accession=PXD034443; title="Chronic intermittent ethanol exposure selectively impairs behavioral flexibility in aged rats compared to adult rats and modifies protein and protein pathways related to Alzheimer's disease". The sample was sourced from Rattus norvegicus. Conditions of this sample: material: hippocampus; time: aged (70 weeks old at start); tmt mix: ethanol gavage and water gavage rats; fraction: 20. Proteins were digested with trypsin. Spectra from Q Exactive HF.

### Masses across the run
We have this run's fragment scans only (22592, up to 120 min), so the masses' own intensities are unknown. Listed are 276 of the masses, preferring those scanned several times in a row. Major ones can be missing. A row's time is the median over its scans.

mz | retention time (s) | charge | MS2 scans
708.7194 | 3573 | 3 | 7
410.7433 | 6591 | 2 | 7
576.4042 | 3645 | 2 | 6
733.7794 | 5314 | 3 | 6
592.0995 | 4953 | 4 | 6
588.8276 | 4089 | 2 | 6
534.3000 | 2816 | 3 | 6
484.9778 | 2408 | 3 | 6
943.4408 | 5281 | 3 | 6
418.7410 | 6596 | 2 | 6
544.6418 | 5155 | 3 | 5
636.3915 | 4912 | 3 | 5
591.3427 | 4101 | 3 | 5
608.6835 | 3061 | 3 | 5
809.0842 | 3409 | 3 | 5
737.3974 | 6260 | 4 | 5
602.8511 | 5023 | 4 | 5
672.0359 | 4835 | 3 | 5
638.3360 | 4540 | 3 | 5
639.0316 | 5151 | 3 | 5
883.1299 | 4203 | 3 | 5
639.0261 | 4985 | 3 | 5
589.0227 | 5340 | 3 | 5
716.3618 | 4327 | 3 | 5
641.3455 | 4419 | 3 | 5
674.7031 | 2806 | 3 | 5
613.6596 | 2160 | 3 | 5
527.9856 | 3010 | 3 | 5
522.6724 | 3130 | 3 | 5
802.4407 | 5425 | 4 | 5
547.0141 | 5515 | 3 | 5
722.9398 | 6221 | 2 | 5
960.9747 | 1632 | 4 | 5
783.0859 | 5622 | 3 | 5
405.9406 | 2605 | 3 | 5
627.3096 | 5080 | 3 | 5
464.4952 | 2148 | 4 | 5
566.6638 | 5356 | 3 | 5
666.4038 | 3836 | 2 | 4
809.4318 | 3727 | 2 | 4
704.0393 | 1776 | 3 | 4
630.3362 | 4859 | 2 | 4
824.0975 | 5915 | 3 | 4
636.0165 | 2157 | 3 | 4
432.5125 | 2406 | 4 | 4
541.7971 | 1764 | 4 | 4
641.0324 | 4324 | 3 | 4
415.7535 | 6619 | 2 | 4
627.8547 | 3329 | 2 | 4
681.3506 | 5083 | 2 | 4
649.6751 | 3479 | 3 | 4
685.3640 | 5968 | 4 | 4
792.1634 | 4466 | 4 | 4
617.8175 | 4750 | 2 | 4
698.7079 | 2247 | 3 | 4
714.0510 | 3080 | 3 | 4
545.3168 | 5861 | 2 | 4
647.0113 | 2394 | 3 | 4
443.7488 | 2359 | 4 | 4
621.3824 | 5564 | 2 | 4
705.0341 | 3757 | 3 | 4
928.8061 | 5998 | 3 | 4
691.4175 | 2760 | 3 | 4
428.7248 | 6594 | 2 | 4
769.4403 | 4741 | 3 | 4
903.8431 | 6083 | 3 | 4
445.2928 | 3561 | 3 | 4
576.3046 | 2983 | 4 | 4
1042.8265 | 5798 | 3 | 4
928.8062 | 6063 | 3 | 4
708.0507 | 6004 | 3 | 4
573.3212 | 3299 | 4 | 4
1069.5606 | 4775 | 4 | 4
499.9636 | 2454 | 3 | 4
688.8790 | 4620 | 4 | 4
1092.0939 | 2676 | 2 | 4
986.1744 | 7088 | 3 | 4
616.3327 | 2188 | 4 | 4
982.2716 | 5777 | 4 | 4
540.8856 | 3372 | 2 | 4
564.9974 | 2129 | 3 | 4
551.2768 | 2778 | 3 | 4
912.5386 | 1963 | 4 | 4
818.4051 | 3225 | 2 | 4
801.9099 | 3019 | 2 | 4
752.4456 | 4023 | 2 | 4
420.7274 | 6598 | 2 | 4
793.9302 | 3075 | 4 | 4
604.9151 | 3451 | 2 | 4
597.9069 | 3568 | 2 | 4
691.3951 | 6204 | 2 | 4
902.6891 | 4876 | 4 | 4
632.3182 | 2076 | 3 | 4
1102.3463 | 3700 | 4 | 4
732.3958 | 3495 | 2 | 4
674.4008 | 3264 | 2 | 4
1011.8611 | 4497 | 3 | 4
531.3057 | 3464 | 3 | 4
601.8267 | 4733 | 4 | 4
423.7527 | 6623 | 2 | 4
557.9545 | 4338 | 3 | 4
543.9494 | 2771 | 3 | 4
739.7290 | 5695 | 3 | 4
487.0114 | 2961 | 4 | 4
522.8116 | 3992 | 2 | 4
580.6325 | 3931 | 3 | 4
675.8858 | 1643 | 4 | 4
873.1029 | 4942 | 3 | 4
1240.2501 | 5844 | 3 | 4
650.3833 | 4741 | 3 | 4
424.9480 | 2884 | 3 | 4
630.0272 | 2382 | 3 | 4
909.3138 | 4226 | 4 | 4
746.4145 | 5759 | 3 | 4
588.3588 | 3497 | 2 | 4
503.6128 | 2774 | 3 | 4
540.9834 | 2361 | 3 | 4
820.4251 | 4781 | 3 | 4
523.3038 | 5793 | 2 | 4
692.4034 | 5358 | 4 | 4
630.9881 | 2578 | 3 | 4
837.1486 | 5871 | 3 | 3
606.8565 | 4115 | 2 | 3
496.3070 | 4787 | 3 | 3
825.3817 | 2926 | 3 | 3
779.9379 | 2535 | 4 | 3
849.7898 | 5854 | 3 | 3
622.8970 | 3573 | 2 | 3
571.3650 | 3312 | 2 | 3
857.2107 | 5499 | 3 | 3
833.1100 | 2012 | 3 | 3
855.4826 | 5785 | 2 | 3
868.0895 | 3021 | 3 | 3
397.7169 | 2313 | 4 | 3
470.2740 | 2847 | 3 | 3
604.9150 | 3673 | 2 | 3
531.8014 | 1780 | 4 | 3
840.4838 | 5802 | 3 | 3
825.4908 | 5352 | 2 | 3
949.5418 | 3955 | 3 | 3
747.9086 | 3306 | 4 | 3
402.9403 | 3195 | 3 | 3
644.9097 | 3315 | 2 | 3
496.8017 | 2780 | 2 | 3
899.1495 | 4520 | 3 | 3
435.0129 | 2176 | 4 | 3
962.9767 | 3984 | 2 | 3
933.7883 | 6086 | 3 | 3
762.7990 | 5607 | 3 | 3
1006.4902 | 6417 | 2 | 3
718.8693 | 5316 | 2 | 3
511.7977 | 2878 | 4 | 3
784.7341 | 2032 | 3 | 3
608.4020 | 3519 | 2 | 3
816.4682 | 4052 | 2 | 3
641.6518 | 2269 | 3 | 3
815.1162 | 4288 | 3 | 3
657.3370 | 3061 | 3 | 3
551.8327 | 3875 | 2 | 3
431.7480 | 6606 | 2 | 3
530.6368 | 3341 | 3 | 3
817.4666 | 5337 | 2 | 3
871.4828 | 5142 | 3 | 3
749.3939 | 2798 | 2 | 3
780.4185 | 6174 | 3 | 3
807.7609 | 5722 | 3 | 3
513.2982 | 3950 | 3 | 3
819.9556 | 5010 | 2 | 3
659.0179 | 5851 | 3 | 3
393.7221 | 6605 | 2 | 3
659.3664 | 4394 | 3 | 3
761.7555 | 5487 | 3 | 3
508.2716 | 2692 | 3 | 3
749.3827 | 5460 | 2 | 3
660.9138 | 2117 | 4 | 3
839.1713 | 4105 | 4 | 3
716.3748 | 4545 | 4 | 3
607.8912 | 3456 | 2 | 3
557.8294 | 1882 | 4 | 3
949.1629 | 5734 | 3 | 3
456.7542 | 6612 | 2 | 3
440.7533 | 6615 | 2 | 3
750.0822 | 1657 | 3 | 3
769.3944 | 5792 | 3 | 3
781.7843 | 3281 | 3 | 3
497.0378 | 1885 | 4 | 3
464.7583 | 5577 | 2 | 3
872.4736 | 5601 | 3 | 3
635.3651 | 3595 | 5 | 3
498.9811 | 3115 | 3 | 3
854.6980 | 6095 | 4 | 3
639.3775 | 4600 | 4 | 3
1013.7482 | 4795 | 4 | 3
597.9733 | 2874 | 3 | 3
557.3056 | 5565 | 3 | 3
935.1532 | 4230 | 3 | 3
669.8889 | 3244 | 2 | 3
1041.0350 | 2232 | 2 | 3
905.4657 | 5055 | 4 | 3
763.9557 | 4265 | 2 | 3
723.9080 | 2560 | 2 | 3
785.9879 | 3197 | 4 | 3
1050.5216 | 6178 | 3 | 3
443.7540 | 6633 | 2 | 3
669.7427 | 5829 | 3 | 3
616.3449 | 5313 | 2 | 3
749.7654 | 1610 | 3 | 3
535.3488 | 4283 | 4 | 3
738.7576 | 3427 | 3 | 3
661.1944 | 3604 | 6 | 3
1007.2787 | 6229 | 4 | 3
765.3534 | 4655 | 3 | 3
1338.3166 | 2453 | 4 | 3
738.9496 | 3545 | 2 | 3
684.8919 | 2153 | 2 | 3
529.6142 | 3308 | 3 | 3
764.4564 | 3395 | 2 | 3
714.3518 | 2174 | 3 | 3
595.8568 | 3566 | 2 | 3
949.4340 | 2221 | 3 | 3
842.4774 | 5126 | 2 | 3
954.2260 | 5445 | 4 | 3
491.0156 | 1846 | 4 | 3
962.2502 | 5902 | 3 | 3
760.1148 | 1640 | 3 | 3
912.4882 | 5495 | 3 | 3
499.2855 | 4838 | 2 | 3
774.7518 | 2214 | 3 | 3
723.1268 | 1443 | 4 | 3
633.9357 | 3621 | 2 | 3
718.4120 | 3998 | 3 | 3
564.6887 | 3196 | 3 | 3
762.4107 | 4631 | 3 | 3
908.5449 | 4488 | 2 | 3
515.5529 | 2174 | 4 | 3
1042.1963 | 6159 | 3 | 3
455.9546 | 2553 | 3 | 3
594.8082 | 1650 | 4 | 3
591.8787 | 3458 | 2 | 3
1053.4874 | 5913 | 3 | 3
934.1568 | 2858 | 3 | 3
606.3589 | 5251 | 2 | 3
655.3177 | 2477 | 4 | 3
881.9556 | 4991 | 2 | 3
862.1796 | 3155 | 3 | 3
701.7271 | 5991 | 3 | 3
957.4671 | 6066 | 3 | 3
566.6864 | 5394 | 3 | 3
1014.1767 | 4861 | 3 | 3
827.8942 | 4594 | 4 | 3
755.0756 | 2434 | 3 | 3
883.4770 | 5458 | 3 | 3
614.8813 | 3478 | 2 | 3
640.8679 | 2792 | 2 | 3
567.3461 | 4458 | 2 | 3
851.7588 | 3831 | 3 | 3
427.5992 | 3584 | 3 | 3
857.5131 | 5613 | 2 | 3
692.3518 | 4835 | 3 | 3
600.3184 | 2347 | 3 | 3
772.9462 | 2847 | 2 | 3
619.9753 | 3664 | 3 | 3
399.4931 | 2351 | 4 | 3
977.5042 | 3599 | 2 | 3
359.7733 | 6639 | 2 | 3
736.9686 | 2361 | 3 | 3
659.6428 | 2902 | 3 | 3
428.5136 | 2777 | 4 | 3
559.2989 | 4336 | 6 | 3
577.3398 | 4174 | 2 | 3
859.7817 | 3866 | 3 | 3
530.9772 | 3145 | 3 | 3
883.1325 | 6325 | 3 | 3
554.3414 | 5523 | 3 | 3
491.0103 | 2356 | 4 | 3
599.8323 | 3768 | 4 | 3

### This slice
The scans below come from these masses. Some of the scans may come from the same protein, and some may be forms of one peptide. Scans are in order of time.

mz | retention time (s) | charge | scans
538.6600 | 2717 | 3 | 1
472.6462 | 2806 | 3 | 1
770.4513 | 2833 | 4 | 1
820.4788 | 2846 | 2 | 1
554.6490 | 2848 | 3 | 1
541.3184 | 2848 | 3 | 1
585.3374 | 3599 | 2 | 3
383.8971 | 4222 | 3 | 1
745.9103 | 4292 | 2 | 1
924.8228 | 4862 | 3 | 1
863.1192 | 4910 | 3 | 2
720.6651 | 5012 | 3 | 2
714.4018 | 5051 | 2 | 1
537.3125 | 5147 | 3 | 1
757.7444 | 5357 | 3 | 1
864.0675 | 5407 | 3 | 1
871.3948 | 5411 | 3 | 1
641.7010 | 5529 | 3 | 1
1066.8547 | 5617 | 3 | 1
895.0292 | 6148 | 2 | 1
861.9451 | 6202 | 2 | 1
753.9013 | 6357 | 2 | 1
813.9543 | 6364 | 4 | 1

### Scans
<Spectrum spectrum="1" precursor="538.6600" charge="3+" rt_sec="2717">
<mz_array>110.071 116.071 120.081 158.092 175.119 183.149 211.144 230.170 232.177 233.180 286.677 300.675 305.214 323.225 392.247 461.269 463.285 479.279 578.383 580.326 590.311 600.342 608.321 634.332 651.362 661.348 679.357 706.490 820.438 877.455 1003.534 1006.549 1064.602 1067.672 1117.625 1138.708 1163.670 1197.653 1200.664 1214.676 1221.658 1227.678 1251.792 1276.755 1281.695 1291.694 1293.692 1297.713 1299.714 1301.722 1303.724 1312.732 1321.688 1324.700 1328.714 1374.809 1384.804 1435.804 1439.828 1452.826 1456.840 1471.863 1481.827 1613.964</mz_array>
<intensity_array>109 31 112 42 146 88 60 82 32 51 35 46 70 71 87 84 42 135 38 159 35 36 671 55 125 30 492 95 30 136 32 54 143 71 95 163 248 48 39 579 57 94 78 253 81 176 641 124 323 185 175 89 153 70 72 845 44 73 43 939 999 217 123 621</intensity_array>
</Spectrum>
Fragment ions: {"y1-NH3": 158.092, "y1": 175.119, "intact tag": 305.214, "y6": 634.332, "y8": 820.438, "y9": 877.455, "b5": 1067.672, "b6": 1138.708, "b7": 1251.792, "p": 1613.964}
ID: [+304.2071]-K[+304.2071]GSVSALMGR
Estimated probability: 0.90
Not ruled out: none close
Protein: Cullin-4A (Cul4a, B2RYJ3)

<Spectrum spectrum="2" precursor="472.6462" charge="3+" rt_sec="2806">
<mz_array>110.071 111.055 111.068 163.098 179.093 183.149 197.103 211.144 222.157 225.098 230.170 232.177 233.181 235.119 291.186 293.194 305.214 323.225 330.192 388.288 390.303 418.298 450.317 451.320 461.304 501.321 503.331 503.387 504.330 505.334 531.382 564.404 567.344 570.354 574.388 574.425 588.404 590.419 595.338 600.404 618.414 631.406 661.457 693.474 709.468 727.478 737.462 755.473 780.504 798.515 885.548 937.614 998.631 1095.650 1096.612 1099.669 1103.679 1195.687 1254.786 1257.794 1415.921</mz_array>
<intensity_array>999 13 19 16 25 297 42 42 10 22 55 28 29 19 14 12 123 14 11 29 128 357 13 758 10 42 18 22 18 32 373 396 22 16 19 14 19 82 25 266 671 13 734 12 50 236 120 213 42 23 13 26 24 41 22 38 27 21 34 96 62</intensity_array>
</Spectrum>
Fragment ions: {"immonium H": 110.071, "int. PL-CO": 183.149, "int. PL": 211.144, "int. HP": 235.119, "intact tag": 305.214, "a1": 390.303, "b1": 418.298, "y1": 451.320, "b2": 505.334, "y2": 564.404, "a3": 590.419, "b3-H2O": 600.404, "b3": 618.414, "y3": 661.457, "a4": 727.478, "b4-H2O": 737.462, "b4": 755.473, "y4-H2O": 780.504, "y4": 798.515, "y6": 998.631, "p": 1415.921}
ID: [+304.2071]-LSIHPLK[+304.2071]
Estimated probability: 0.90
Not ruled out: none close

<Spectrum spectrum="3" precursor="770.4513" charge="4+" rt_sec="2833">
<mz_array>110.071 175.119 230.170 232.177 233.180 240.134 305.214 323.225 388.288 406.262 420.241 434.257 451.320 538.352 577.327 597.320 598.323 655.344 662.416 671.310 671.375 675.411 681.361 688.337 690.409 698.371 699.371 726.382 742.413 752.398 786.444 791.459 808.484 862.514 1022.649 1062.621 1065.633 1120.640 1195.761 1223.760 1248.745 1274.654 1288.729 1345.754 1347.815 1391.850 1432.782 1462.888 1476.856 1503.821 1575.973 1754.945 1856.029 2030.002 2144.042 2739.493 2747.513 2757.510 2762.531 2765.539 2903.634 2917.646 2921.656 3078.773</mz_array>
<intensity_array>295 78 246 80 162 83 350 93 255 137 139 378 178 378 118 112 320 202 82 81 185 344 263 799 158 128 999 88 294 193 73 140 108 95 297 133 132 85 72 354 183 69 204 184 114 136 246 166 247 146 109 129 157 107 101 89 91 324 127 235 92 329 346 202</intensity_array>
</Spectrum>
Fragment ions: {"y1": 175.119, "int. PAA": 240.134, "intact tag": 305.214, "b1": 406.262, "b3": 577.327, "a4": 662.416, "y8-NH3": 671.310, "y8": 688.337, "b4": 690.409, "b5": 791.459, "y9": 1120.640, "a6": 1195.761, "b6": 1223.760, "y11": 1288.729, "y12": 1345.754, "b8": 1391.850, "y13": 1432.782, "b9": 1462.888, "y14": 1503.821, "b10": 1575.973, "y18": 1856.029, "p": 3078.773}
ID: [+304.2071]-TNGLTK[+304.2071]PAALASGPAK[+304.2071]PGGTGGSR
Estimated probability: 0.99
Not ruled out: none close
Protein: Cullin-4A (Cul4a, B2RYJ3)

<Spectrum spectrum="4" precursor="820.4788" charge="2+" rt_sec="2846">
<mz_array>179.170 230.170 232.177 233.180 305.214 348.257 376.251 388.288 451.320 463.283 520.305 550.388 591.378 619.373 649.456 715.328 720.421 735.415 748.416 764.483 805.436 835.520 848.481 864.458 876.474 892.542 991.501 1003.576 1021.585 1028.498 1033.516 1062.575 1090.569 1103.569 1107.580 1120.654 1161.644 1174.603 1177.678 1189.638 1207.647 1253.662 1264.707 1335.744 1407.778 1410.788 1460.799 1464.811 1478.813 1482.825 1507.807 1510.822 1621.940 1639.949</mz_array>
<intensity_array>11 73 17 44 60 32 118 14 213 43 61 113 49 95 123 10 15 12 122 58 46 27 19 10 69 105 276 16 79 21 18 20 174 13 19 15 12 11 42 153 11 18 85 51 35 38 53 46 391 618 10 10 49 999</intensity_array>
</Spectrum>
Fragment ions: {"intact tag": 305.214, "a1": 348.257, "b1": 376.251, "y1": 451.320, "b2": 463.283, "b3": 520.305, "y2": 550.388, "a4": 591.378, "b4": 619.373, "y3": 649.456, "a5": 720.421, "b5": 748.416, "y4": 764.483, "b6": 805.436, "y5": 835.520, "a7": 848.481, "b7": 876.474, "y6": 892.542, "b8": 991.501, "y7-H2O": 1003.576, "y7": 1021.585, "a9": 1062.575, "b9": 1090.569, "y8": 1120.654, "a10": 1161.644, "y9": 1177.678, "b10": 1189.638, "y10": 1264.707, "p": 1639.949}
ID: [+304.2071]-ASGVEGADVVK[+304.2071]
Estimated probability: 0.99
Not ruled out: none close
Protein: Hexokinase-1 (Hk1, P05708)

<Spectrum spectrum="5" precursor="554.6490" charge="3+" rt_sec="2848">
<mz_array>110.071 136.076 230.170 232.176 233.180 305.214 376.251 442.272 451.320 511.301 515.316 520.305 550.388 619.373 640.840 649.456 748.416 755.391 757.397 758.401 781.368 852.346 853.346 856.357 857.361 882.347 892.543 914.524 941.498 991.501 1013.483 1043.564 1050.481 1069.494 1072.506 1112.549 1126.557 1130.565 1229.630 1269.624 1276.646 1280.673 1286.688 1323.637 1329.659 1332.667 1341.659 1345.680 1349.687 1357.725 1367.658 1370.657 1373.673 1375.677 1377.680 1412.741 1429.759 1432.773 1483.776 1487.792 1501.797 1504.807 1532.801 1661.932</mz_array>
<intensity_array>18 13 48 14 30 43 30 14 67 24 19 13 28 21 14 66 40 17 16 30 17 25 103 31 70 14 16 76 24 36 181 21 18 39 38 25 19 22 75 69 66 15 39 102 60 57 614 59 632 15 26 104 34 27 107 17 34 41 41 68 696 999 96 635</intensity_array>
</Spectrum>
Fragment ions: {"intact tag": 305.214, "b1": 376.251, "y1": 451.320, "b3": 520.305, "y2": 550.388, "b4": 619.373, "y3": 649.456, "b5": 748.416, "y6": 914.524, "b8": 1013.483, "y7": 1043.564, "b9": 1112.549, "y10": 1286.688, "p": 1661.932}
ID: [+304.2071]-ASGVEGADVVK[+304.2071] with a sodium ion in place of a proton (+21.982 Da) (unlocalised)
Estimated probability: 0.40
Not ruled out: none close
Protein: Hexokinase-1 (Hk1, P05708), if the peptide is right

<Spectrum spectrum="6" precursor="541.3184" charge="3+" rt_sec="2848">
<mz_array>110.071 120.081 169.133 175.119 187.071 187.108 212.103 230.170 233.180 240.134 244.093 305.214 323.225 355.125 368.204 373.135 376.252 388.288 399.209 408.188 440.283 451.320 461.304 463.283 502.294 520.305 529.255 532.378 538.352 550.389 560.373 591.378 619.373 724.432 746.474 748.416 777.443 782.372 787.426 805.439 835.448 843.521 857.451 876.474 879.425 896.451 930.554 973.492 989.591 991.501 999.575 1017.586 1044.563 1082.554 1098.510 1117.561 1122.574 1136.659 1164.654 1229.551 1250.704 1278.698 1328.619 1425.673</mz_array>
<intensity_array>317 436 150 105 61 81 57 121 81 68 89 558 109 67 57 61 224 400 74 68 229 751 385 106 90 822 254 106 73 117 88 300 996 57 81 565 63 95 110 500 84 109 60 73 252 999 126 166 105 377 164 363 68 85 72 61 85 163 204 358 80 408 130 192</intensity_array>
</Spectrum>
Relative to scan 4, the neutral mass is about 18.01 Da lighter. The peaks in common include scan 4's b2, b3, b4, b5, b6, b7, y1 and y2. Moved by the same mass: scan 4's b8 to 973.492, y4 to 746.474.
Fragment ions: {"intact tag": 305.214, "int. EGAD[-18.0106]": 355.125, "b1": 376.252, "y1": 451.320, "b2": 463.283, "y7(2+)": 502.294, "b3": 520.305, "y2-H2O": 532.378, "y2": 550.389, "a4": 591.378, "b4": 619.373, "y4": 746.474, "b5": 748.416, "a6": 777.443, "b6-H2O": 787.426, "b6": 805.439, "b7": 876.474, "b8": 973.492}
ID: [+304.2071]-ASGVEGAD[-18.0106]VVK[+304.2071]
Estimated probability: 0.85
Not ruled out: none close
Protein: Hexokinase-1 (Hk1, P05708)

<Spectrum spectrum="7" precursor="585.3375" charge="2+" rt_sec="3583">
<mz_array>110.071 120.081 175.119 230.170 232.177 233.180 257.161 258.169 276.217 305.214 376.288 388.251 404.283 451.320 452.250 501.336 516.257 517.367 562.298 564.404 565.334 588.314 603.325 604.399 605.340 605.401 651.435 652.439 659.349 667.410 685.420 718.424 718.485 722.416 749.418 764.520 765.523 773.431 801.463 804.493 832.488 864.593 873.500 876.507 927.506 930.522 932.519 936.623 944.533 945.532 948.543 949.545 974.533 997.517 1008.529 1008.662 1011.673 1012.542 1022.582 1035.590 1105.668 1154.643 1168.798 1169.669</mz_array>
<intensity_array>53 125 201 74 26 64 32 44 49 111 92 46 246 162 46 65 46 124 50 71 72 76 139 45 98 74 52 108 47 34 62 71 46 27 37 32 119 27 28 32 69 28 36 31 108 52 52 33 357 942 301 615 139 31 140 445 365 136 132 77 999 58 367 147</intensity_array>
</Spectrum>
Fragment ions: {"immonium F": 120.081, "y1": 175.119, "y2-NH3": 257.161, "intact tag": 305.214, "b1": 452.250, "b2-CH4SO": 501.336, "b2": 565.334, "y5-NH3": 588.314, "y5": 605.340, "b4-CH4SO": 685.420, "y6": 718.424, "b4": 749.418, "b5-CH4SO": 832.488, "p": 1169.669}
ID: [+304.2071]-M[+15.9949]LPSFVR
Estimated probability: 0.90
Not ruled out: none close
Protein: Hexokinase-1 (Hk1, P05708)

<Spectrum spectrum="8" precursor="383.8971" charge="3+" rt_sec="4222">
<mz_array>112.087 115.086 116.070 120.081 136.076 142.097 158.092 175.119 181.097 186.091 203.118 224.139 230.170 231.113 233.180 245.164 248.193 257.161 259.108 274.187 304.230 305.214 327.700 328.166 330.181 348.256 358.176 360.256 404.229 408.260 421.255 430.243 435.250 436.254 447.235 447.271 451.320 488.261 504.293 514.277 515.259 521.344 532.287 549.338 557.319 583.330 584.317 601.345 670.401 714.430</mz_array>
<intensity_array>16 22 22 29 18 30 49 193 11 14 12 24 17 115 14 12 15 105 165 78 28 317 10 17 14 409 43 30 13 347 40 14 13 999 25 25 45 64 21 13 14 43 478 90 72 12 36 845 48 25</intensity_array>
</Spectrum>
Fragment ions: {"immonium R-NH3": 112.087, "immonium F": 120.081, "y1-NH3": 158.092, "y1": 175.119, "int. PT[-18.0106]": 181.097, "int. T[-18.0106]F-CO": 203.118, "int. T[-18.0106]F": 231.113, "y2-NH3": 257.161, "y2": 274.187, "intact tag": 305.214, "int. PT[-18.0106]F": 328.166, "int. T[-18.0106]FV": 330.181, "y3-NH3": 404.229, "a1": 408.260, "y3": 421.255, "b1": 436.254, "y4": 504.293, "a2": 521.344, "b2": 549.338, "y5-H2O": 583.330, "y5-NH3": 584.317, "y5": 601.345, "y6": 714.430}
ID: [+304.2071]-MLPT[-18.0106]FVR
Estimated probability: 0.90
Not ruled out: none close
Protein: Hexokinase-1 (Hk1, P05708) (or a close relative)

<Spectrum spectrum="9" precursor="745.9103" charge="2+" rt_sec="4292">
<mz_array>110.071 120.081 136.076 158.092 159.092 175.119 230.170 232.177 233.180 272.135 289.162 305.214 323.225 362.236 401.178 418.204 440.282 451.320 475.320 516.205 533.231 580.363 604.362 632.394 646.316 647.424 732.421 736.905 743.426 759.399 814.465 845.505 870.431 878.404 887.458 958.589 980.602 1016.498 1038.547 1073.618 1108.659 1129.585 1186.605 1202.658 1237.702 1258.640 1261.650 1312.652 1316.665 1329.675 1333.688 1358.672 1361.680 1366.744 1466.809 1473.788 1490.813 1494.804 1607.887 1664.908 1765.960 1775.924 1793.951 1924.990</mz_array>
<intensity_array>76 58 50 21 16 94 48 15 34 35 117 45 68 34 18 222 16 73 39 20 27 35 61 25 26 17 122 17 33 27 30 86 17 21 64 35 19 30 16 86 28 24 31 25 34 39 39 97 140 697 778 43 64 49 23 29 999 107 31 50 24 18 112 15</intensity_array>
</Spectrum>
Fragment ions: {"y1-NH3": 158.092, "y1": 175.119, "y2-NH3": 272.135, "y2": 289.162, "intact tag": 305.214, "b1": 362.236, "y3-NH3": 401.178, "y3": 418.204, "b2": 475.320, "y4-NH3": 516.205, "y4": 533.231, "b3": 604.362, "y5": 646.316, "b4": 732.421, "p-H2O(2+)": 736.905, "y6": 759.399, "b5": 845.505, "y7-NH3": 870.431, "y7": 887.458, "b6": 958.589, "y8": 1016.498, "b7": 1073.618, "y9": 1129.585, "b8": 1202.658, "p": 1490.813}
ID: [+304.2071]-GLEQLLDENR
Estimated probability: 0.99
Not ruled out: none close
Protein: Cullin-4A (Cul4a, B2RYJ3)

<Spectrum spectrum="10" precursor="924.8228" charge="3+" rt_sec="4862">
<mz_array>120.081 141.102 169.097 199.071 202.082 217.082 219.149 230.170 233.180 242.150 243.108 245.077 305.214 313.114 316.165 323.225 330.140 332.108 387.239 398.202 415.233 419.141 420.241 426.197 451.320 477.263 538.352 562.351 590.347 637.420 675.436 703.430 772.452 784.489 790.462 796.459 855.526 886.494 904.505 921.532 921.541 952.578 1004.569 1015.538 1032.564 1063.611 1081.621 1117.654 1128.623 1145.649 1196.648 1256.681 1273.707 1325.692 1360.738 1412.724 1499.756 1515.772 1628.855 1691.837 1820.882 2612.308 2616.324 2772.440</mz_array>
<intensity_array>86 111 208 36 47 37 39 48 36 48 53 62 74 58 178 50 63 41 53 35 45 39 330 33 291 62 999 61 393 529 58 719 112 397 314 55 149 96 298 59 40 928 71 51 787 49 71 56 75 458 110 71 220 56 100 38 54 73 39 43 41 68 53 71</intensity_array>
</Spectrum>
Fragment ions: {"immonium F": 120.081, "int. PA-CO": 141.102, "int. PA": 169.097, "int. SE-H2O": 199.071, "int. SN": 202.082, "int. SE": 217.082, "int. QL": 242.150, "int. NQ": 243.108, "int. ED": 245.077, "intact tag": 305.214, "int. PAF": 316.165, "int. SNQ": 330.140, "int. SED": 332.108, "int. PAFV": 415.233, "int. SSED": 419.141, "b1": 420.241, "y1": 451.320, "b2": 477.263, "y2": 538.352, "a3": 562.351, "b3": 590.347, "y3": 637.420, "a4": 675.436, "b4": 703.430, "b5-H2O": 772.452, "y4": 784.489, "b5": 790.462, "y5": 855.526, "b6-H2O": 886.494, "b6": 904.505, "y6": 952.578, "a7": 1004.569, "b7-NH3": 1015.538, "b7": 1032.564, "y7-H2O": 1063.611, "y7": 1081.621, "a8": 1117.654, "b8-NH3": 1128.623, "b8": 1145.649, "y8": 1196.648, "b9-NH3": 1256.681, "b9": 1273.707, "y9": 1325.692, "b10": 1360.738, "y10": 1412.724, "y11": 1499.756, "b13": 1691.837, "b14": 1820.882, "p": 2772.440}
ID: [+304.2071]-N[+0.9840]GLLSNQLQSSEDEPAFVSK[+304.2071]
Estimated probability: 0.99
Not ruled out: none close
Protein: A-type voltage-gated potassium channel KCND2 (Kcnd2, Q63881)

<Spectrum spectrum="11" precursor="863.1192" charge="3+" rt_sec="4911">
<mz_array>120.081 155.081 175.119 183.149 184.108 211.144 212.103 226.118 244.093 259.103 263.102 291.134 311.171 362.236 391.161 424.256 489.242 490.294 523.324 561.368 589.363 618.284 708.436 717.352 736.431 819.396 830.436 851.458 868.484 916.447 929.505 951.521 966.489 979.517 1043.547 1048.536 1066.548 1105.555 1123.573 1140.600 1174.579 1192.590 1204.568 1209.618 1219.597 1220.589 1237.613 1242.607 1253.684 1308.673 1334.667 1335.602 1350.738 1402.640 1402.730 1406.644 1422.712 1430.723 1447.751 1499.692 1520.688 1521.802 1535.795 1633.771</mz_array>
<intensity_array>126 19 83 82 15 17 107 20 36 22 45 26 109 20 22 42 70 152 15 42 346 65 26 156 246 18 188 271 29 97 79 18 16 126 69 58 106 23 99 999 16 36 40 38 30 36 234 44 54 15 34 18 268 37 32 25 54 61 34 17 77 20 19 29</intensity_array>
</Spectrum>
Fragment ions: {"immonium F": 120.081, "y1": 175.119, "int. PL-CO": 183.149, "int. NP-CO": 184.108, "int. PL": 211.144, "int. NP": 212.103, "int. DQ": 244.093, "int. SGN": 259.103, "int. FD": 263.102, "int. PNV": 311.171, "b1": 362.236, "int. FDQ": 391.161, "int. LPNV": 424.256, "y4": 489.242, "b2": 490.294, "int. PNVIV": 523.324, "a3": 561.368, "b3": 589.363, "y5": 618.284, "a4": 708.436, "y6": 717.352, "b4": 736.431, "y7": 830.436, "b5": 851.458, "y8": 929.505, "a6": 951.521, "b6": 979.517, "y9": 1043.547, "b7-H2O": 1048.536, "b7": 1066.548, "b8-H2O": 1105.555, "b8": 1123.573, "y10": 1140.600, "a9": 1209.618, "b9-H2O": 1219.597, "b9-NH3": 1220.589, "b9": 1237.613, "y11": 1253.684, "b10": 1334.667, "y12": 1350.738, "b11-NH3": 1430.723, "b11": 1447.751, "y14": 1521.802}
ID: [+304.2071]-GQVFDQSGNPLPNVIVEAQDR
Estimated probability: 0.99
Not ruled out: none close
Protein: Carboxypeptidase M (Cpm, A6IGT0)

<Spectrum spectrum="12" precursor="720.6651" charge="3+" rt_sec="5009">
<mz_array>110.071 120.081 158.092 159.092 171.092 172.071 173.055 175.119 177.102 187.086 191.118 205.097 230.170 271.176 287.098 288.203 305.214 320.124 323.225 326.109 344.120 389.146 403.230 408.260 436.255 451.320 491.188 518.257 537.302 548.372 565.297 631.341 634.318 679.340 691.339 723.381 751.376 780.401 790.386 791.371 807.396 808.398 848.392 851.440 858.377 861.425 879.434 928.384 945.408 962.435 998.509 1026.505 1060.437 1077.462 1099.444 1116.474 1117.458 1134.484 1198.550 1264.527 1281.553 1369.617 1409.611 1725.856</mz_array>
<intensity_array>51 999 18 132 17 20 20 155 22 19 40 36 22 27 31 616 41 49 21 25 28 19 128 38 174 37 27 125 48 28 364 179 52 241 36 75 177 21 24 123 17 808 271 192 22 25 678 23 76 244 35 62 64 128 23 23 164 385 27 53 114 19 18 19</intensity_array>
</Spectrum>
Fragment ions: {"immonium F": 120.081, "y1-NH3": 158.092, "immonium W": 159.092, "int. NG": 172.071, "int. GD": 173.055, "y1": 175.119, "int. FG-CO": 177.102, "int. FG": 205.097, "y2-NH3": 271.176, "int. GDN": 287.098, "y2": 288.203, "intact tag": 305.214, "int. FGD": 320.124, "int. GDNG": 344.120, "int. C[+57.0215]LD": 389.146, "y3": 403.230, "a1": 408.260, "b1": 436.255, "y4": 518.257, "a2": 537.302, "b2": 565.297, "y5": 631.341, "a3": 723.381, "b3": 751.376, "a4": 780.401, "b4-H2O": 790.386, "y6": 791.371, "b4": 808.398, "y7": 848.392, "a5": 851.440, "b5-H2O": 861.425, "b5": 879.434, "y8-NH3": 945.408, "y8": 962.435, "a6": 998.509, "b6": 1026.505, "y9-NH3": 1060.437, "y9": 1077.462, "y10-H2O": 1116.474, "y10-NH3": 1117.458, "y10": 1134.484, "b8": 1198.550, "y11-NH3": 1264.527, "y11": 1281.553, "b10": 1369.617, "y13": 1409.611}
ID: [+304.2071]-MEWGAFGDNGC[+57.0215]LDDIR
Estimated probability: 0.80
Not ruled out: [+304.2071]-MEWGAFGDNGC[+57.0215]LDDLR - 0.15
Leucine and isoleucine cannot be told apart here.
Protein: Hexokinase-1 (Hk1, P05708) (or a close relative)

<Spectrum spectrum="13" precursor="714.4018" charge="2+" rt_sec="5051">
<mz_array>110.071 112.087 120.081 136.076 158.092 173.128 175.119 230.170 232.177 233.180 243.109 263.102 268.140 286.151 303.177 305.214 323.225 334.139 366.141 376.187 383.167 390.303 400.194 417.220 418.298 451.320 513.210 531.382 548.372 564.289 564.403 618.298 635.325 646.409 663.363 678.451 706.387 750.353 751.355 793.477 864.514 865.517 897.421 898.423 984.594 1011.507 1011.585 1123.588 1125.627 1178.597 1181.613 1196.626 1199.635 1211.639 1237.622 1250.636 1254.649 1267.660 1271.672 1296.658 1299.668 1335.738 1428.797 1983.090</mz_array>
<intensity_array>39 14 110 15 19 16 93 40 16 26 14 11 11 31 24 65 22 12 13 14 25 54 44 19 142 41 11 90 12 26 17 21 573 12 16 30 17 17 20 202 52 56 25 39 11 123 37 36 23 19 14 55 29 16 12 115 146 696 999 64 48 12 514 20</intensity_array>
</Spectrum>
Fragment ions: {"immonium R-NH3": 112.087, "immonium F": 120.081, "y1-NH3": 158.092, "y1": 175.119, "y2-NH3": 286.151, "y2": 303.177, "intact tag": 305.214, "int. FDA": 334.139, "int. LFD": 376.187, "a1": 390.303, "y3-NH3": 400.194, "y3": 417.220, "b1": 418.298, "b2": 531.382, "y4": 564.289, "y5-NH3": 618.298, "y5": 635.325, "b3": 678.451, "y6": 750.353, "b4": 793.477, "b5": 864.514, "b5+i": 865.517, "y7": 897.421, "b6": 1011.585, "b7": 1125.627}
ID: [+304.2071]-LLFDAFNQR
Estimated probability: 0.99
Not ruled out: none close
Protein: Phagosome assembly factor 1 (Phaf1, O08654)

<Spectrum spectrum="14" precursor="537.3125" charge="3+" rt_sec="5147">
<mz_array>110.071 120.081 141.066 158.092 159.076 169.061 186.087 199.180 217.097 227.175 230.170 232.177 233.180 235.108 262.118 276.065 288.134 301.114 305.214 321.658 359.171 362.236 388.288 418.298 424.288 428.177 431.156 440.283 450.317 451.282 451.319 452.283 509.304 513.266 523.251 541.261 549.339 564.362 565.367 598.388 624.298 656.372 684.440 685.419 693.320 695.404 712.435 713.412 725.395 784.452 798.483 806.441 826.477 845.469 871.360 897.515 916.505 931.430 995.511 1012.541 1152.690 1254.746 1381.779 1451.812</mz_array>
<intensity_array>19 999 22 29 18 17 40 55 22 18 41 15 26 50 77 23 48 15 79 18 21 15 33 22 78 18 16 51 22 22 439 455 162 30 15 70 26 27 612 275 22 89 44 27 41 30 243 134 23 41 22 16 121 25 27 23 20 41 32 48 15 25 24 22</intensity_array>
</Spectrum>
Fragment ions: {"immonium F": 120.081, "int. NA-CO": 158.092, "int. NA": 186.087, "int. FN": 262.118, "int. NAD": 301.114, "intact tag": 305.214, "a1": 424.288, "y1": 451.319, "b1": 452.283, "b2": 565.367, "y2": 598.388, "a3": 684.440, "y3-H2O": 695.404, "b3": 712.435, "y3": 713.412, "y4": 784.452, "a4": 798.483, "b4": 826.477, "b5": 897.515, "b6-NH3": 995.511, "b6": 1012.541}
ID: [+304.2071]-FIFNADFK[+304.2071]
Estimated probability: 0.99
Not ruled out: none close
Protein: Cullin-4A (Cul4a, B2RYJ3)

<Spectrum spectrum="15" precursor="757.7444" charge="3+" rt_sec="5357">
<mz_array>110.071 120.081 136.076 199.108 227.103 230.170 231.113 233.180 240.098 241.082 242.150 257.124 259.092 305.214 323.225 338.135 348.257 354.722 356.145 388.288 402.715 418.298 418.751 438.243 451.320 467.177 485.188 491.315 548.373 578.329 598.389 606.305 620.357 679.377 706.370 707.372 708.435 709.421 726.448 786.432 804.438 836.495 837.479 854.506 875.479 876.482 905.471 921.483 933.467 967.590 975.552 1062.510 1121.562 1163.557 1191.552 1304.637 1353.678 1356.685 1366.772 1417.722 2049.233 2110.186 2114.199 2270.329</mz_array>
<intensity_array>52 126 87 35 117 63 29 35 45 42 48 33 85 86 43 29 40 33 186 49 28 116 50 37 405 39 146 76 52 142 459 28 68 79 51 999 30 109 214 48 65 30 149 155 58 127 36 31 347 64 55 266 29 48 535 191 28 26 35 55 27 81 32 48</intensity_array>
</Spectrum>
Fragment ions: {"immonium F": 120.081, "int. EP-CO": 199.108, "int. EP": 227.103, "int. EE-H2O": 241.082, "int. LQ": 242.150, "int. QQ": 257.124, "int. EE": 259.092, "intact tag": 305.214, "int. EPE-H2O": 338.135, "int. EPE": 356.145, "b1": 418.298, "y1": 451.320, "int. EPEE": 485.188, "b2": 578.329, "y2": 598.389, "a3": 679.377, "b3": 707.372, "y3-H2O": 708.435, "y3-NH3": 709.421, "y3": 726.448, "y4-H2O": 836.495, "y4-NH3": 837.479, "y4": 854.506, "a5": 905.471, "b5": 933.467, "y5": 967.590, "b6": 1062.510, "a7": 1163.557, "b7": 1191.552, "b8": 1304.637, "b9": 1417.722}
ID: [+304.2071]-LC[+57.0215]EPEEELLQQFK[+304.2071]
Estimated probability: 0.99
Not ruled out: none close
Protein: Inner nuclear membrane protein Man1 (Lemd3, A0A8I6GK62)

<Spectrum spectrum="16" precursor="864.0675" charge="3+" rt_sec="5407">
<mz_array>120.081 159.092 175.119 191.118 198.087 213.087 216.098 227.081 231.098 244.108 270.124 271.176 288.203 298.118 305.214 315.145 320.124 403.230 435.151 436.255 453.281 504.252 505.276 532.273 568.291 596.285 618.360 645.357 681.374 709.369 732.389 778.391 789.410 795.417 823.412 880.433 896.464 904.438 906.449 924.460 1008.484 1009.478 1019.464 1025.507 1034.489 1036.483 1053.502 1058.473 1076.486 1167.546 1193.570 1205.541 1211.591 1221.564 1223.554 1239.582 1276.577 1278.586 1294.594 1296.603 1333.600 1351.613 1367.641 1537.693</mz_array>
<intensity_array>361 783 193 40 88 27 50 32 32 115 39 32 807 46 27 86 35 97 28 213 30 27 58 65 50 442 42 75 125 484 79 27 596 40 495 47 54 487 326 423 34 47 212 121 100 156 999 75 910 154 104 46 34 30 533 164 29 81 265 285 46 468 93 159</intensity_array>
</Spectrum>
Fragment ions: {"immonium F": 120.081, "immonium W": 159.092, "y1": 175.119, "int. NT-H2O": 198.087, "int. TE-H2O": 213.087, "int. NT": 216.098, "int. TE": 231.098, "int. WG": 244.108, "y2-NH3": 271.176, "y2": 288.203, "intact tag": 305.214, "int. WGA": 315.145, "int. FGD": 320.124, "y3": 403.230, "int. FGDD": 435.151, "b1": 436.255, "y4": 532.273, "a2": 568.291, "b2": 596.285, "y5": 645.357, "a3": 681.374, "b3": 709.369, "y6": 732.389, "y7": 789.410, "a4": 795.417, "b4": 823.412, "a5": 896.464, "y8": 904.438, "b5-H2O": 906.449, "b5": 924.460, "y9": 1019.464, "a6": 1025.507, "b6-NH3": 1036.483, "b6": 1053.502, "y10-H2O": 1058.473, "y10": 1076.486, "y11-H2O": 1205.541, "a7": 1211.591, "b7-H2O": 1221.564, "y11": 1223.554, "b7": 1239.582, "y12-H2O": 1276.577, "b8-H2O": 1278.586, "y12": 1294.594, "b8": 1296.603, "y13-H2O": 1333.600, "y13": 1351.613, "b9": 1367.641, "y14": 1537.693}
ID: [+304.2071]-MC[+57.0215]INTEWGAFGDDGSLEDIR
Estimated probability: 0.99
Not ruled out: none close
Protein: Hexokinase-1 (Hk1, P05708)

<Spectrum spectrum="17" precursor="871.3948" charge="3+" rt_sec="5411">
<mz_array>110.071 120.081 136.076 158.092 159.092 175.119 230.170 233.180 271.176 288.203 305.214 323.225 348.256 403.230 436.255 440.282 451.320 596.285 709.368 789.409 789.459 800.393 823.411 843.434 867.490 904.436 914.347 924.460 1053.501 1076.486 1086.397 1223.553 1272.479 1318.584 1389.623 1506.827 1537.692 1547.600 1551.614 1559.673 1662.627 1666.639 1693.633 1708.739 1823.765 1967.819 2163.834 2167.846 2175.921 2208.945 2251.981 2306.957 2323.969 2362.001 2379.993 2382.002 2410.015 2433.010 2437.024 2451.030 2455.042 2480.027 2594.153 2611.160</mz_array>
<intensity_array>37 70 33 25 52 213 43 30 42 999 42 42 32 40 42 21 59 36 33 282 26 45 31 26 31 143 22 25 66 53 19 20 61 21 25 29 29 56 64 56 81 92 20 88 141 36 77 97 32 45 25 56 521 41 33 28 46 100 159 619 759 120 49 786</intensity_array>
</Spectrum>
Relative to scan 16, this peptide measures about 21.98 Da heavier. The peaks in common include that scan's y1, y2, y3, y7, y8, y10, y11 and y14. Moved by the same mass: scan 16's b8 to 1318.584, b9 to 1389.623.
Fragment ions: {"immonium F": 120.081, "y1-NH3": 158.092, "immonium W": 159.092, "y1": 175.119, "y2-NH3": 271.176, "y2": 288.203, "intact tag": 305.214, "y3": 403.230, "b1": 436.255, "b2": 596.285, "b3": 709.368, "y7": 789.409, "b4": 823.411, "y8": 904.436, "b5": 924.460, "y10": 1076.486, "y11": 1223.553, "b8": 1318.584, "b9": 1389.623, "y14": 1537.692, "b12": 1708.739, "b13": 1823.765, "b15": 1967.819, "b18-H2O": 2306.957}
ID: [+304.2071]-MC[+57.0215]INTEWGAFGDDGSLEDIR plus a sodium ion in place of a proton (+21.982 Da), site not determined
Estimated probability: 0.90
Not ruled out: none close
Protein: Hexokinase-1 (Hk1, P05708)

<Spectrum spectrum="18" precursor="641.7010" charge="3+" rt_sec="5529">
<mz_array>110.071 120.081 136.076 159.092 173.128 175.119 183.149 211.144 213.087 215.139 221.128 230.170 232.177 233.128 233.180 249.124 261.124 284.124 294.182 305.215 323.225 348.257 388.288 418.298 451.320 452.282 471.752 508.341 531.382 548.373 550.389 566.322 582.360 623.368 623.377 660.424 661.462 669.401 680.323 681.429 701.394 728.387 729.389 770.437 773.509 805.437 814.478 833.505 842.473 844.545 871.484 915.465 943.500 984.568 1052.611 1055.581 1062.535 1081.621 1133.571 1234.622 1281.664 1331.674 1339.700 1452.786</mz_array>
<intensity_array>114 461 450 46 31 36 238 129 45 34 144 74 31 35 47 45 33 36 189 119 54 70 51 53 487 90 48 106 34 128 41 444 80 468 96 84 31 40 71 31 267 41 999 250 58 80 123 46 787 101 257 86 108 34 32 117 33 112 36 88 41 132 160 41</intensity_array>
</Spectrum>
Fragment ions: {"immonium F": 120.081, "immonium Y": 136.076, "int. LP-CO": 183.149, "int. LP": 211.144, "int. IT": 215.139, "int. TF-CO": 221.128, "int. TF": 249.124, "intact tag": 305.215, "y1": 451.320, "b1": 452.282, "b2": 566.322, "y3": 623.368, "a3": 701.394, "b3": 729.389, "y4": 770.437, "a4": 814.478, "b4": 842.473, "y5": 871.484, "y6": 984.568, "b6": 1052.611, "y7": 1081.621}
ID: [+304.2071]-FNYLPITFGDK[+304.2071]
Estimated probability: 0.99
Not ruled out: none close
Protein: Stalled ribosome sensor GCN1 (Gcn1, F1LRI5)

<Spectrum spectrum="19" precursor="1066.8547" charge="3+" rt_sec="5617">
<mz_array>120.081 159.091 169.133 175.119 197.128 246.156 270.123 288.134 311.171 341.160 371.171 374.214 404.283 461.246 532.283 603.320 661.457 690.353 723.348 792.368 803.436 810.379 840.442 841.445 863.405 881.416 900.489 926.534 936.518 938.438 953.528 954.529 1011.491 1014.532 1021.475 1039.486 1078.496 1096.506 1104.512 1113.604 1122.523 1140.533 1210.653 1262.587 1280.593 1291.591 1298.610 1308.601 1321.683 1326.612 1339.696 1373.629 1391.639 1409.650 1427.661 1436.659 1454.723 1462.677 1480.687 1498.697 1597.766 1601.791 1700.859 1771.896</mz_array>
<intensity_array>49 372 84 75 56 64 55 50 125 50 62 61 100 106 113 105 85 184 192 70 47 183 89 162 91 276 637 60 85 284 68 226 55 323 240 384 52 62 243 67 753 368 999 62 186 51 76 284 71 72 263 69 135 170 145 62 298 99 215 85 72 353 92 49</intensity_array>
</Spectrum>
Fragment ions: {"immonium F": 120.081, "immonium W": 159.091, "int. PV-CO": 169.133, "y1": 175.119, "int. PV": 197.128, "y2": 246.156, "int. TW-H2O": 270.123, "int. TW": 288.134, "int. PVN": 311.171, "y4": 374.214, "y5": 461.246, "y6": 532.283, "y7": 603.320, "y8": 690.353, "b4": 723.348, "b5-H2O": 792.368, "y9": 803.436, "b5": 810.379, "b6-H2O": 863.405, "b6": 881.416, "y10": 900.489, "b7": 938.438, "a8": 1011.491, "y11": 1014.532, "b8-H2O": 1021.475, "b8": 1039.486, "y12": 1113.604, "b9-H2O": 1122.523, "b9": 1140.533, "y13": 1210.653, "a10": 1298.610, "b10-H2O": 1308.601, "y14-H2O": 1321.683, "b10": 1326.612, "y14": 1339.696, "b11-H2O": 1409.650, "b11": 1427.661, "y15": 1454.723, "b12-H2O": 1480.687, "b12": 1498.697, "b13": 1597.766, "y16": 1601.791, "y17": 1700.859, "y18": 1771.896}
ID: [+304.2071]-SESDSAGTTWTAVFDEPVNPLSAASGAAR
Estimated probability: 0.99
Not ruled out: none close
Protein: Protein phosphatase 6, regulatory subunit 2 (Ppp6r2, A0A0G2JV49)

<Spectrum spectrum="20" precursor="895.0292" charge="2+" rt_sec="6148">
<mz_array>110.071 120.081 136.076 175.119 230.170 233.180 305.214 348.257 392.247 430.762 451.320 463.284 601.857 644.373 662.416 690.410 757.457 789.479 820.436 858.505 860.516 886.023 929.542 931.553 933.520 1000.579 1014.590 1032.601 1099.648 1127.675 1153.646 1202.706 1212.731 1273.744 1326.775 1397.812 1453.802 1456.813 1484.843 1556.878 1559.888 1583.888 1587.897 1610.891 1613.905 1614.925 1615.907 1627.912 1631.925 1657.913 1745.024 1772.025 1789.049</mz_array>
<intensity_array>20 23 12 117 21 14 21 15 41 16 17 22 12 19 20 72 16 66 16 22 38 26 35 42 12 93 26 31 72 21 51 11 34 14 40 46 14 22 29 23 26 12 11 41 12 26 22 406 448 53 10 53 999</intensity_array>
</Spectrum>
Fragment ions: {"y1": 175.119, "intact tag": 305.214, "b1": 392.247, "b2": 463.284, "y6": 644.373, "a4": 662.416, "b4": 690.410, "y7": 757.457, "b5": 789.479, "y8": 858.505, "b6": 860.516, "p-H2O(2+)": 886.023, "y9": 929.542, "b7": 931.553, "y10": 1000.579, "b8-H2O": 1014.590, "b8": 1032.601, "y11": 1099.648, "b9-H2O": 1127.675, "b10": 1202.706, "y12": 1212.731, "b11": 1273.744, "y13": 1326.775, "y14": 1397.812, "p": 1789.049}
ID: [+304.2071]-SANLVAATLGAILN[+0.9840]R
Estimated probability: 0.95
Not ruled out: none close
Protein: Hexokinase-1 (Hk1, P05708)

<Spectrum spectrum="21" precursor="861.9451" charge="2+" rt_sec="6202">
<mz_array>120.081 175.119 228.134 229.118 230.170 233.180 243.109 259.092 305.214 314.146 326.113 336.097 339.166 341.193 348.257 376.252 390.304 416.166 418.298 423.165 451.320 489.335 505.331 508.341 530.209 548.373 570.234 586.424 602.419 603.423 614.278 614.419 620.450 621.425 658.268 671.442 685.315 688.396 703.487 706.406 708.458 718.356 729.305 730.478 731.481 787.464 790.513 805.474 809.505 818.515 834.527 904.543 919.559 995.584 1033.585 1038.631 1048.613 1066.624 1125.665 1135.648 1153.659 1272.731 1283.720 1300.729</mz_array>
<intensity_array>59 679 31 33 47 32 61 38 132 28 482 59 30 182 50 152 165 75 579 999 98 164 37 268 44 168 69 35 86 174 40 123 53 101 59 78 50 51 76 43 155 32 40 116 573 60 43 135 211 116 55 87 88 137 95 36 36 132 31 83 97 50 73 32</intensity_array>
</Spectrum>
Fragment ions: {"immonium F": 120.081, "y1": 175.119, "intact tag": 305.214, "y2": 326.113, "a1": 390.304, "b1": 418.298, "y3": 423.165, "y4": 570.234, "a3": 586.424, "b3": 614.419, "b4": 671.442, "a5": 790.513, "b5": 818.515, "b6": 919.559, "a7": 1038.631, "b7-H2O": 1048.613, "b7": 1066.624, "a8": 1125.665, "b8-H2O": 1135.648, "b8": 1153.659, "a9": 1272.731, "b9": 1300.729}
ID: [+304.2071]-LPVGFTFSFPC[+47.9847]R
Estimated probability: 0.90
Not ruled out: none close
Protein: Hexokinase-1 (Hk1, P05708)

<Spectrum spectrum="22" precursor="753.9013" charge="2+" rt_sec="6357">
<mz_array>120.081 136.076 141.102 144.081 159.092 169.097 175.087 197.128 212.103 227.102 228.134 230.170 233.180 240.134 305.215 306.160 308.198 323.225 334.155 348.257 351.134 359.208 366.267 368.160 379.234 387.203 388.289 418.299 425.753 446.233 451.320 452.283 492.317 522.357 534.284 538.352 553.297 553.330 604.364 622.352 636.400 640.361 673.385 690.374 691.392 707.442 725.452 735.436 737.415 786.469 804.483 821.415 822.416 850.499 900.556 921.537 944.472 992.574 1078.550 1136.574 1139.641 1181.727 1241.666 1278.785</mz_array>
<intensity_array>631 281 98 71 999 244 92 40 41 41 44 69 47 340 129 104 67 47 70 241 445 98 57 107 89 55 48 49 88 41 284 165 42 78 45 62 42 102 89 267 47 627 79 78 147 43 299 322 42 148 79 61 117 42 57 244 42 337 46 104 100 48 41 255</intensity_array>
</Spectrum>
Fragment ions: {"immonium F": 120.081, "immonium Y": 136.076, "int. PA-CO": 141.102, "immonium W": 159.092, "int. PA": 169.097, "int. PAA": 240.134, "intact tag": 305.215, "int. FW-CO": 306.160, "int. FW": 334.155, "y2": 368.160, "int. PAAF": 387.203, "b1": 452.283, "b2": 553.330, "b3-H2O": 622.352, "b3": 640.361, "b4-H2O": 735.436, "b5": 850.499, "b6": 921.537, "b7": 992.574, "b8": 1139.641}
ID: [+304.2071]-FTSIPAAFWY
Estimated probability: 0.99
Not ruled out: none close
Protein: A-type voltage-gated potassium channel KCND2 (Kcnd2, Q63881)

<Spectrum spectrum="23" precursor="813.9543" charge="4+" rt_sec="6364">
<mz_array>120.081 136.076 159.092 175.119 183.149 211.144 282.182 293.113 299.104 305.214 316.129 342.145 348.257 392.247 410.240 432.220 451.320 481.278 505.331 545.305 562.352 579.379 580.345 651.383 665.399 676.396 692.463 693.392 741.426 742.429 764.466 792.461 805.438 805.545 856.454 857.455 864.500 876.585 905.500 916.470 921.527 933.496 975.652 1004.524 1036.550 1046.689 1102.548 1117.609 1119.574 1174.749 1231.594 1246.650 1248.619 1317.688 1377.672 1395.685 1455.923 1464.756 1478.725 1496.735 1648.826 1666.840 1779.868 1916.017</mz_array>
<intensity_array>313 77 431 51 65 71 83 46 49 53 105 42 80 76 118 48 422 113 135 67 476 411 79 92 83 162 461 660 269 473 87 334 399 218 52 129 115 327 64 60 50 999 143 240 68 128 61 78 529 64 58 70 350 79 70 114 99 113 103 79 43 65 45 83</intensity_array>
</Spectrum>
Fragment ions: {"immonium F": 120.081, "immonium W": 159.092, "int. PL-CO": 183.149, "int. PL": 211.144, "int. PLA": 282.182, "intact tag": 305.214, "int. WE": 316.129, "b1": 392.247, "int. PLAQ": 410.240, "y1": 451.320, "int. PLAQA": 481.278, "b2": 505.331, "b3": 562.352, "y2": 579.379, "int. PLAQAV": 580.345, "b4": 676.396, "y3": 692.463, "b5": 805.438, "y4": 805.545, "y5": 876.585, "a6": 905.500, "b6-NH3": 916.470, "b6": 933.496, "y6": 975.652, "y7": 1046.689, "b7-NH3": 1102.548, "b7": 1119.574, "y8": 1174.749, "b8-NH3": 1231.594, "b8": 1248.619, "b9-H2O": 1377.672, "b9": 1395.685, "y11": 1455.923, "b10-H2O": 1478.725, "b10": 1496.735, "b12-H2O": 1648.826, "b12": 1666.840, "b13-H2O": 1779.868}
ID: [+304.2071]-SLGNEQWEFTLGMPLAQAVAILQK[+304.2071]
Estimated probability: 0.99
Not ruled out: none close
Protein: Phagosome assembly factor 1 (Phaf1, O08654)

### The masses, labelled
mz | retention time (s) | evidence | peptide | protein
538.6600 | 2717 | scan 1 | [+304.2071]-K[+304.2071]GSVSALMGR | Cul4a
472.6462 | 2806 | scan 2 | [+304.2071]-LSIHPLK[+304.2071] | -
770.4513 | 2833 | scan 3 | [+304.2071]-TNGLTK[+304.2071]PAALASGPAK[+304.2071]PGGTGGSR | Cul4a
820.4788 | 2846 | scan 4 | [+304.2071]-ASGVEGADVVK[+304.2071] | Hk1
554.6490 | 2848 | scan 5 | [+304.2071]-ASGVEGADVVK[+304.2071], carrying a sodium ion in place of a proton (+21.982 Da) at an undetermined site (only a guess) | Hk1, if the peptide is right
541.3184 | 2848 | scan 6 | [+304.2071]-ASGVEGAD[-18.0106]VVK[+304.2071] | Hk1
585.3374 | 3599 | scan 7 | [+304.2071]-M[+15.9949]LPSFVR | Hk1
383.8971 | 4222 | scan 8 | [+304.2071]-MLPT[-18.0106]FVR | Hk1 (or a close relative)
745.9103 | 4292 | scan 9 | [+304.2071]-GLEQLLDENR | Cul4a
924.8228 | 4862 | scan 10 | [+304.2071]-N[+0.9840]GLLSNQLQSSEDEPAFVSK[+304.2071] | Kcnd2
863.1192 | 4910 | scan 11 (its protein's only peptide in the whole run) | [+304.2071]-GQVFDQSGNPLPNVIVEAQDR | Cpm (rests on one peptide)
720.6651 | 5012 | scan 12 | [+304.2071]-MEWGAFGDNGC[+57.0215]LDDIR (I or L uncertain) | Hk1 (or a close relative)
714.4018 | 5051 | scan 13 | [+304.2071]-LLFDAFNQR | Phaf1
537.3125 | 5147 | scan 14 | [+304.2071]-FIFNADFK[+304.2071] | Cul4a
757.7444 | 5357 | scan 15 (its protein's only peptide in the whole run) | [+304.2071]-LC[+57.0215]EPEEELLQQFK[+304.2071] | Lemd3 (rests on one peptide)
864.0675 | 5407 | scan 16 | [+304.2071]-MC[+57.0215]INTEWGAFGDDGSLEDIR | Hk1
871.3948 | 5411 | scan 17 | [+304.2071]-MC[+57.0215]INTEWGAFGDDGSLEDIR and a sodium ion in place of a proton (+21.982 Da), position not fixed by the fragments | Hk1
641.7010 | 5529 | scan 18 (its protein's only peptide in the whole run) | [+304.2071]-FNYLPITFGDK[+304.2071] | Gcn1 (rests on one peptide)
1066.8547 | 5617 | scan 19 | [+304.2071]-SESDSAGTTWTAVFDEPVNPLSAASGAAR | Ppp6r2
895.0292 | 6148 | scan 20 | [+304.2071]-SANLVAATLGAILN[+0.9840]R | Hk1
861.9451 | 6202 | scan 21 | [+304.2071]-LPVGFTFSFPC[+47.9847]R | Hk1
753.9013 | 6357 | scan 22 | [+304.2071]-FTSIPAAFWY | Kcnd2
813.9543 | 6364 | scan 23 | [+304.2071]-SLGNEQWEFTLGMPLAQAVAILQK[+304.2071] | Phaf1

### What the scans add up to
- Scans 1, 3, 9 and 14: 4 peptides of Cullin-4A (Cul4a, B2RYJ3). These scans cover residues 8-41, 306-315 and 654-661 of its 759 residues.
- Scans 4, 6, 7, 8, 12, 16, 17, 20 and 21: 7 peptides of Hexokinase-1 (Hk1, P05708). These scans cover residues 63-69, 148-159, 177-187, 255-274, 382-396, 511-517 and 707-722 of its 918 residues. 2 of the peptides could also come from a close relative. Scan 5 may belong here too.
- Scans 10 and 22: 2 peptides of A-type voltage-gated potassium channel KCND2 (Kcnd2, Q63881). These scans cover residues 354-363 and 450-469 of its 630 residues.
- Scans 13 and 23: 2 peptides of Phagosome assembly factor 1 (Phaf1, O08654). These scans cover residues 11-34 and 67-75 of its 422 residues.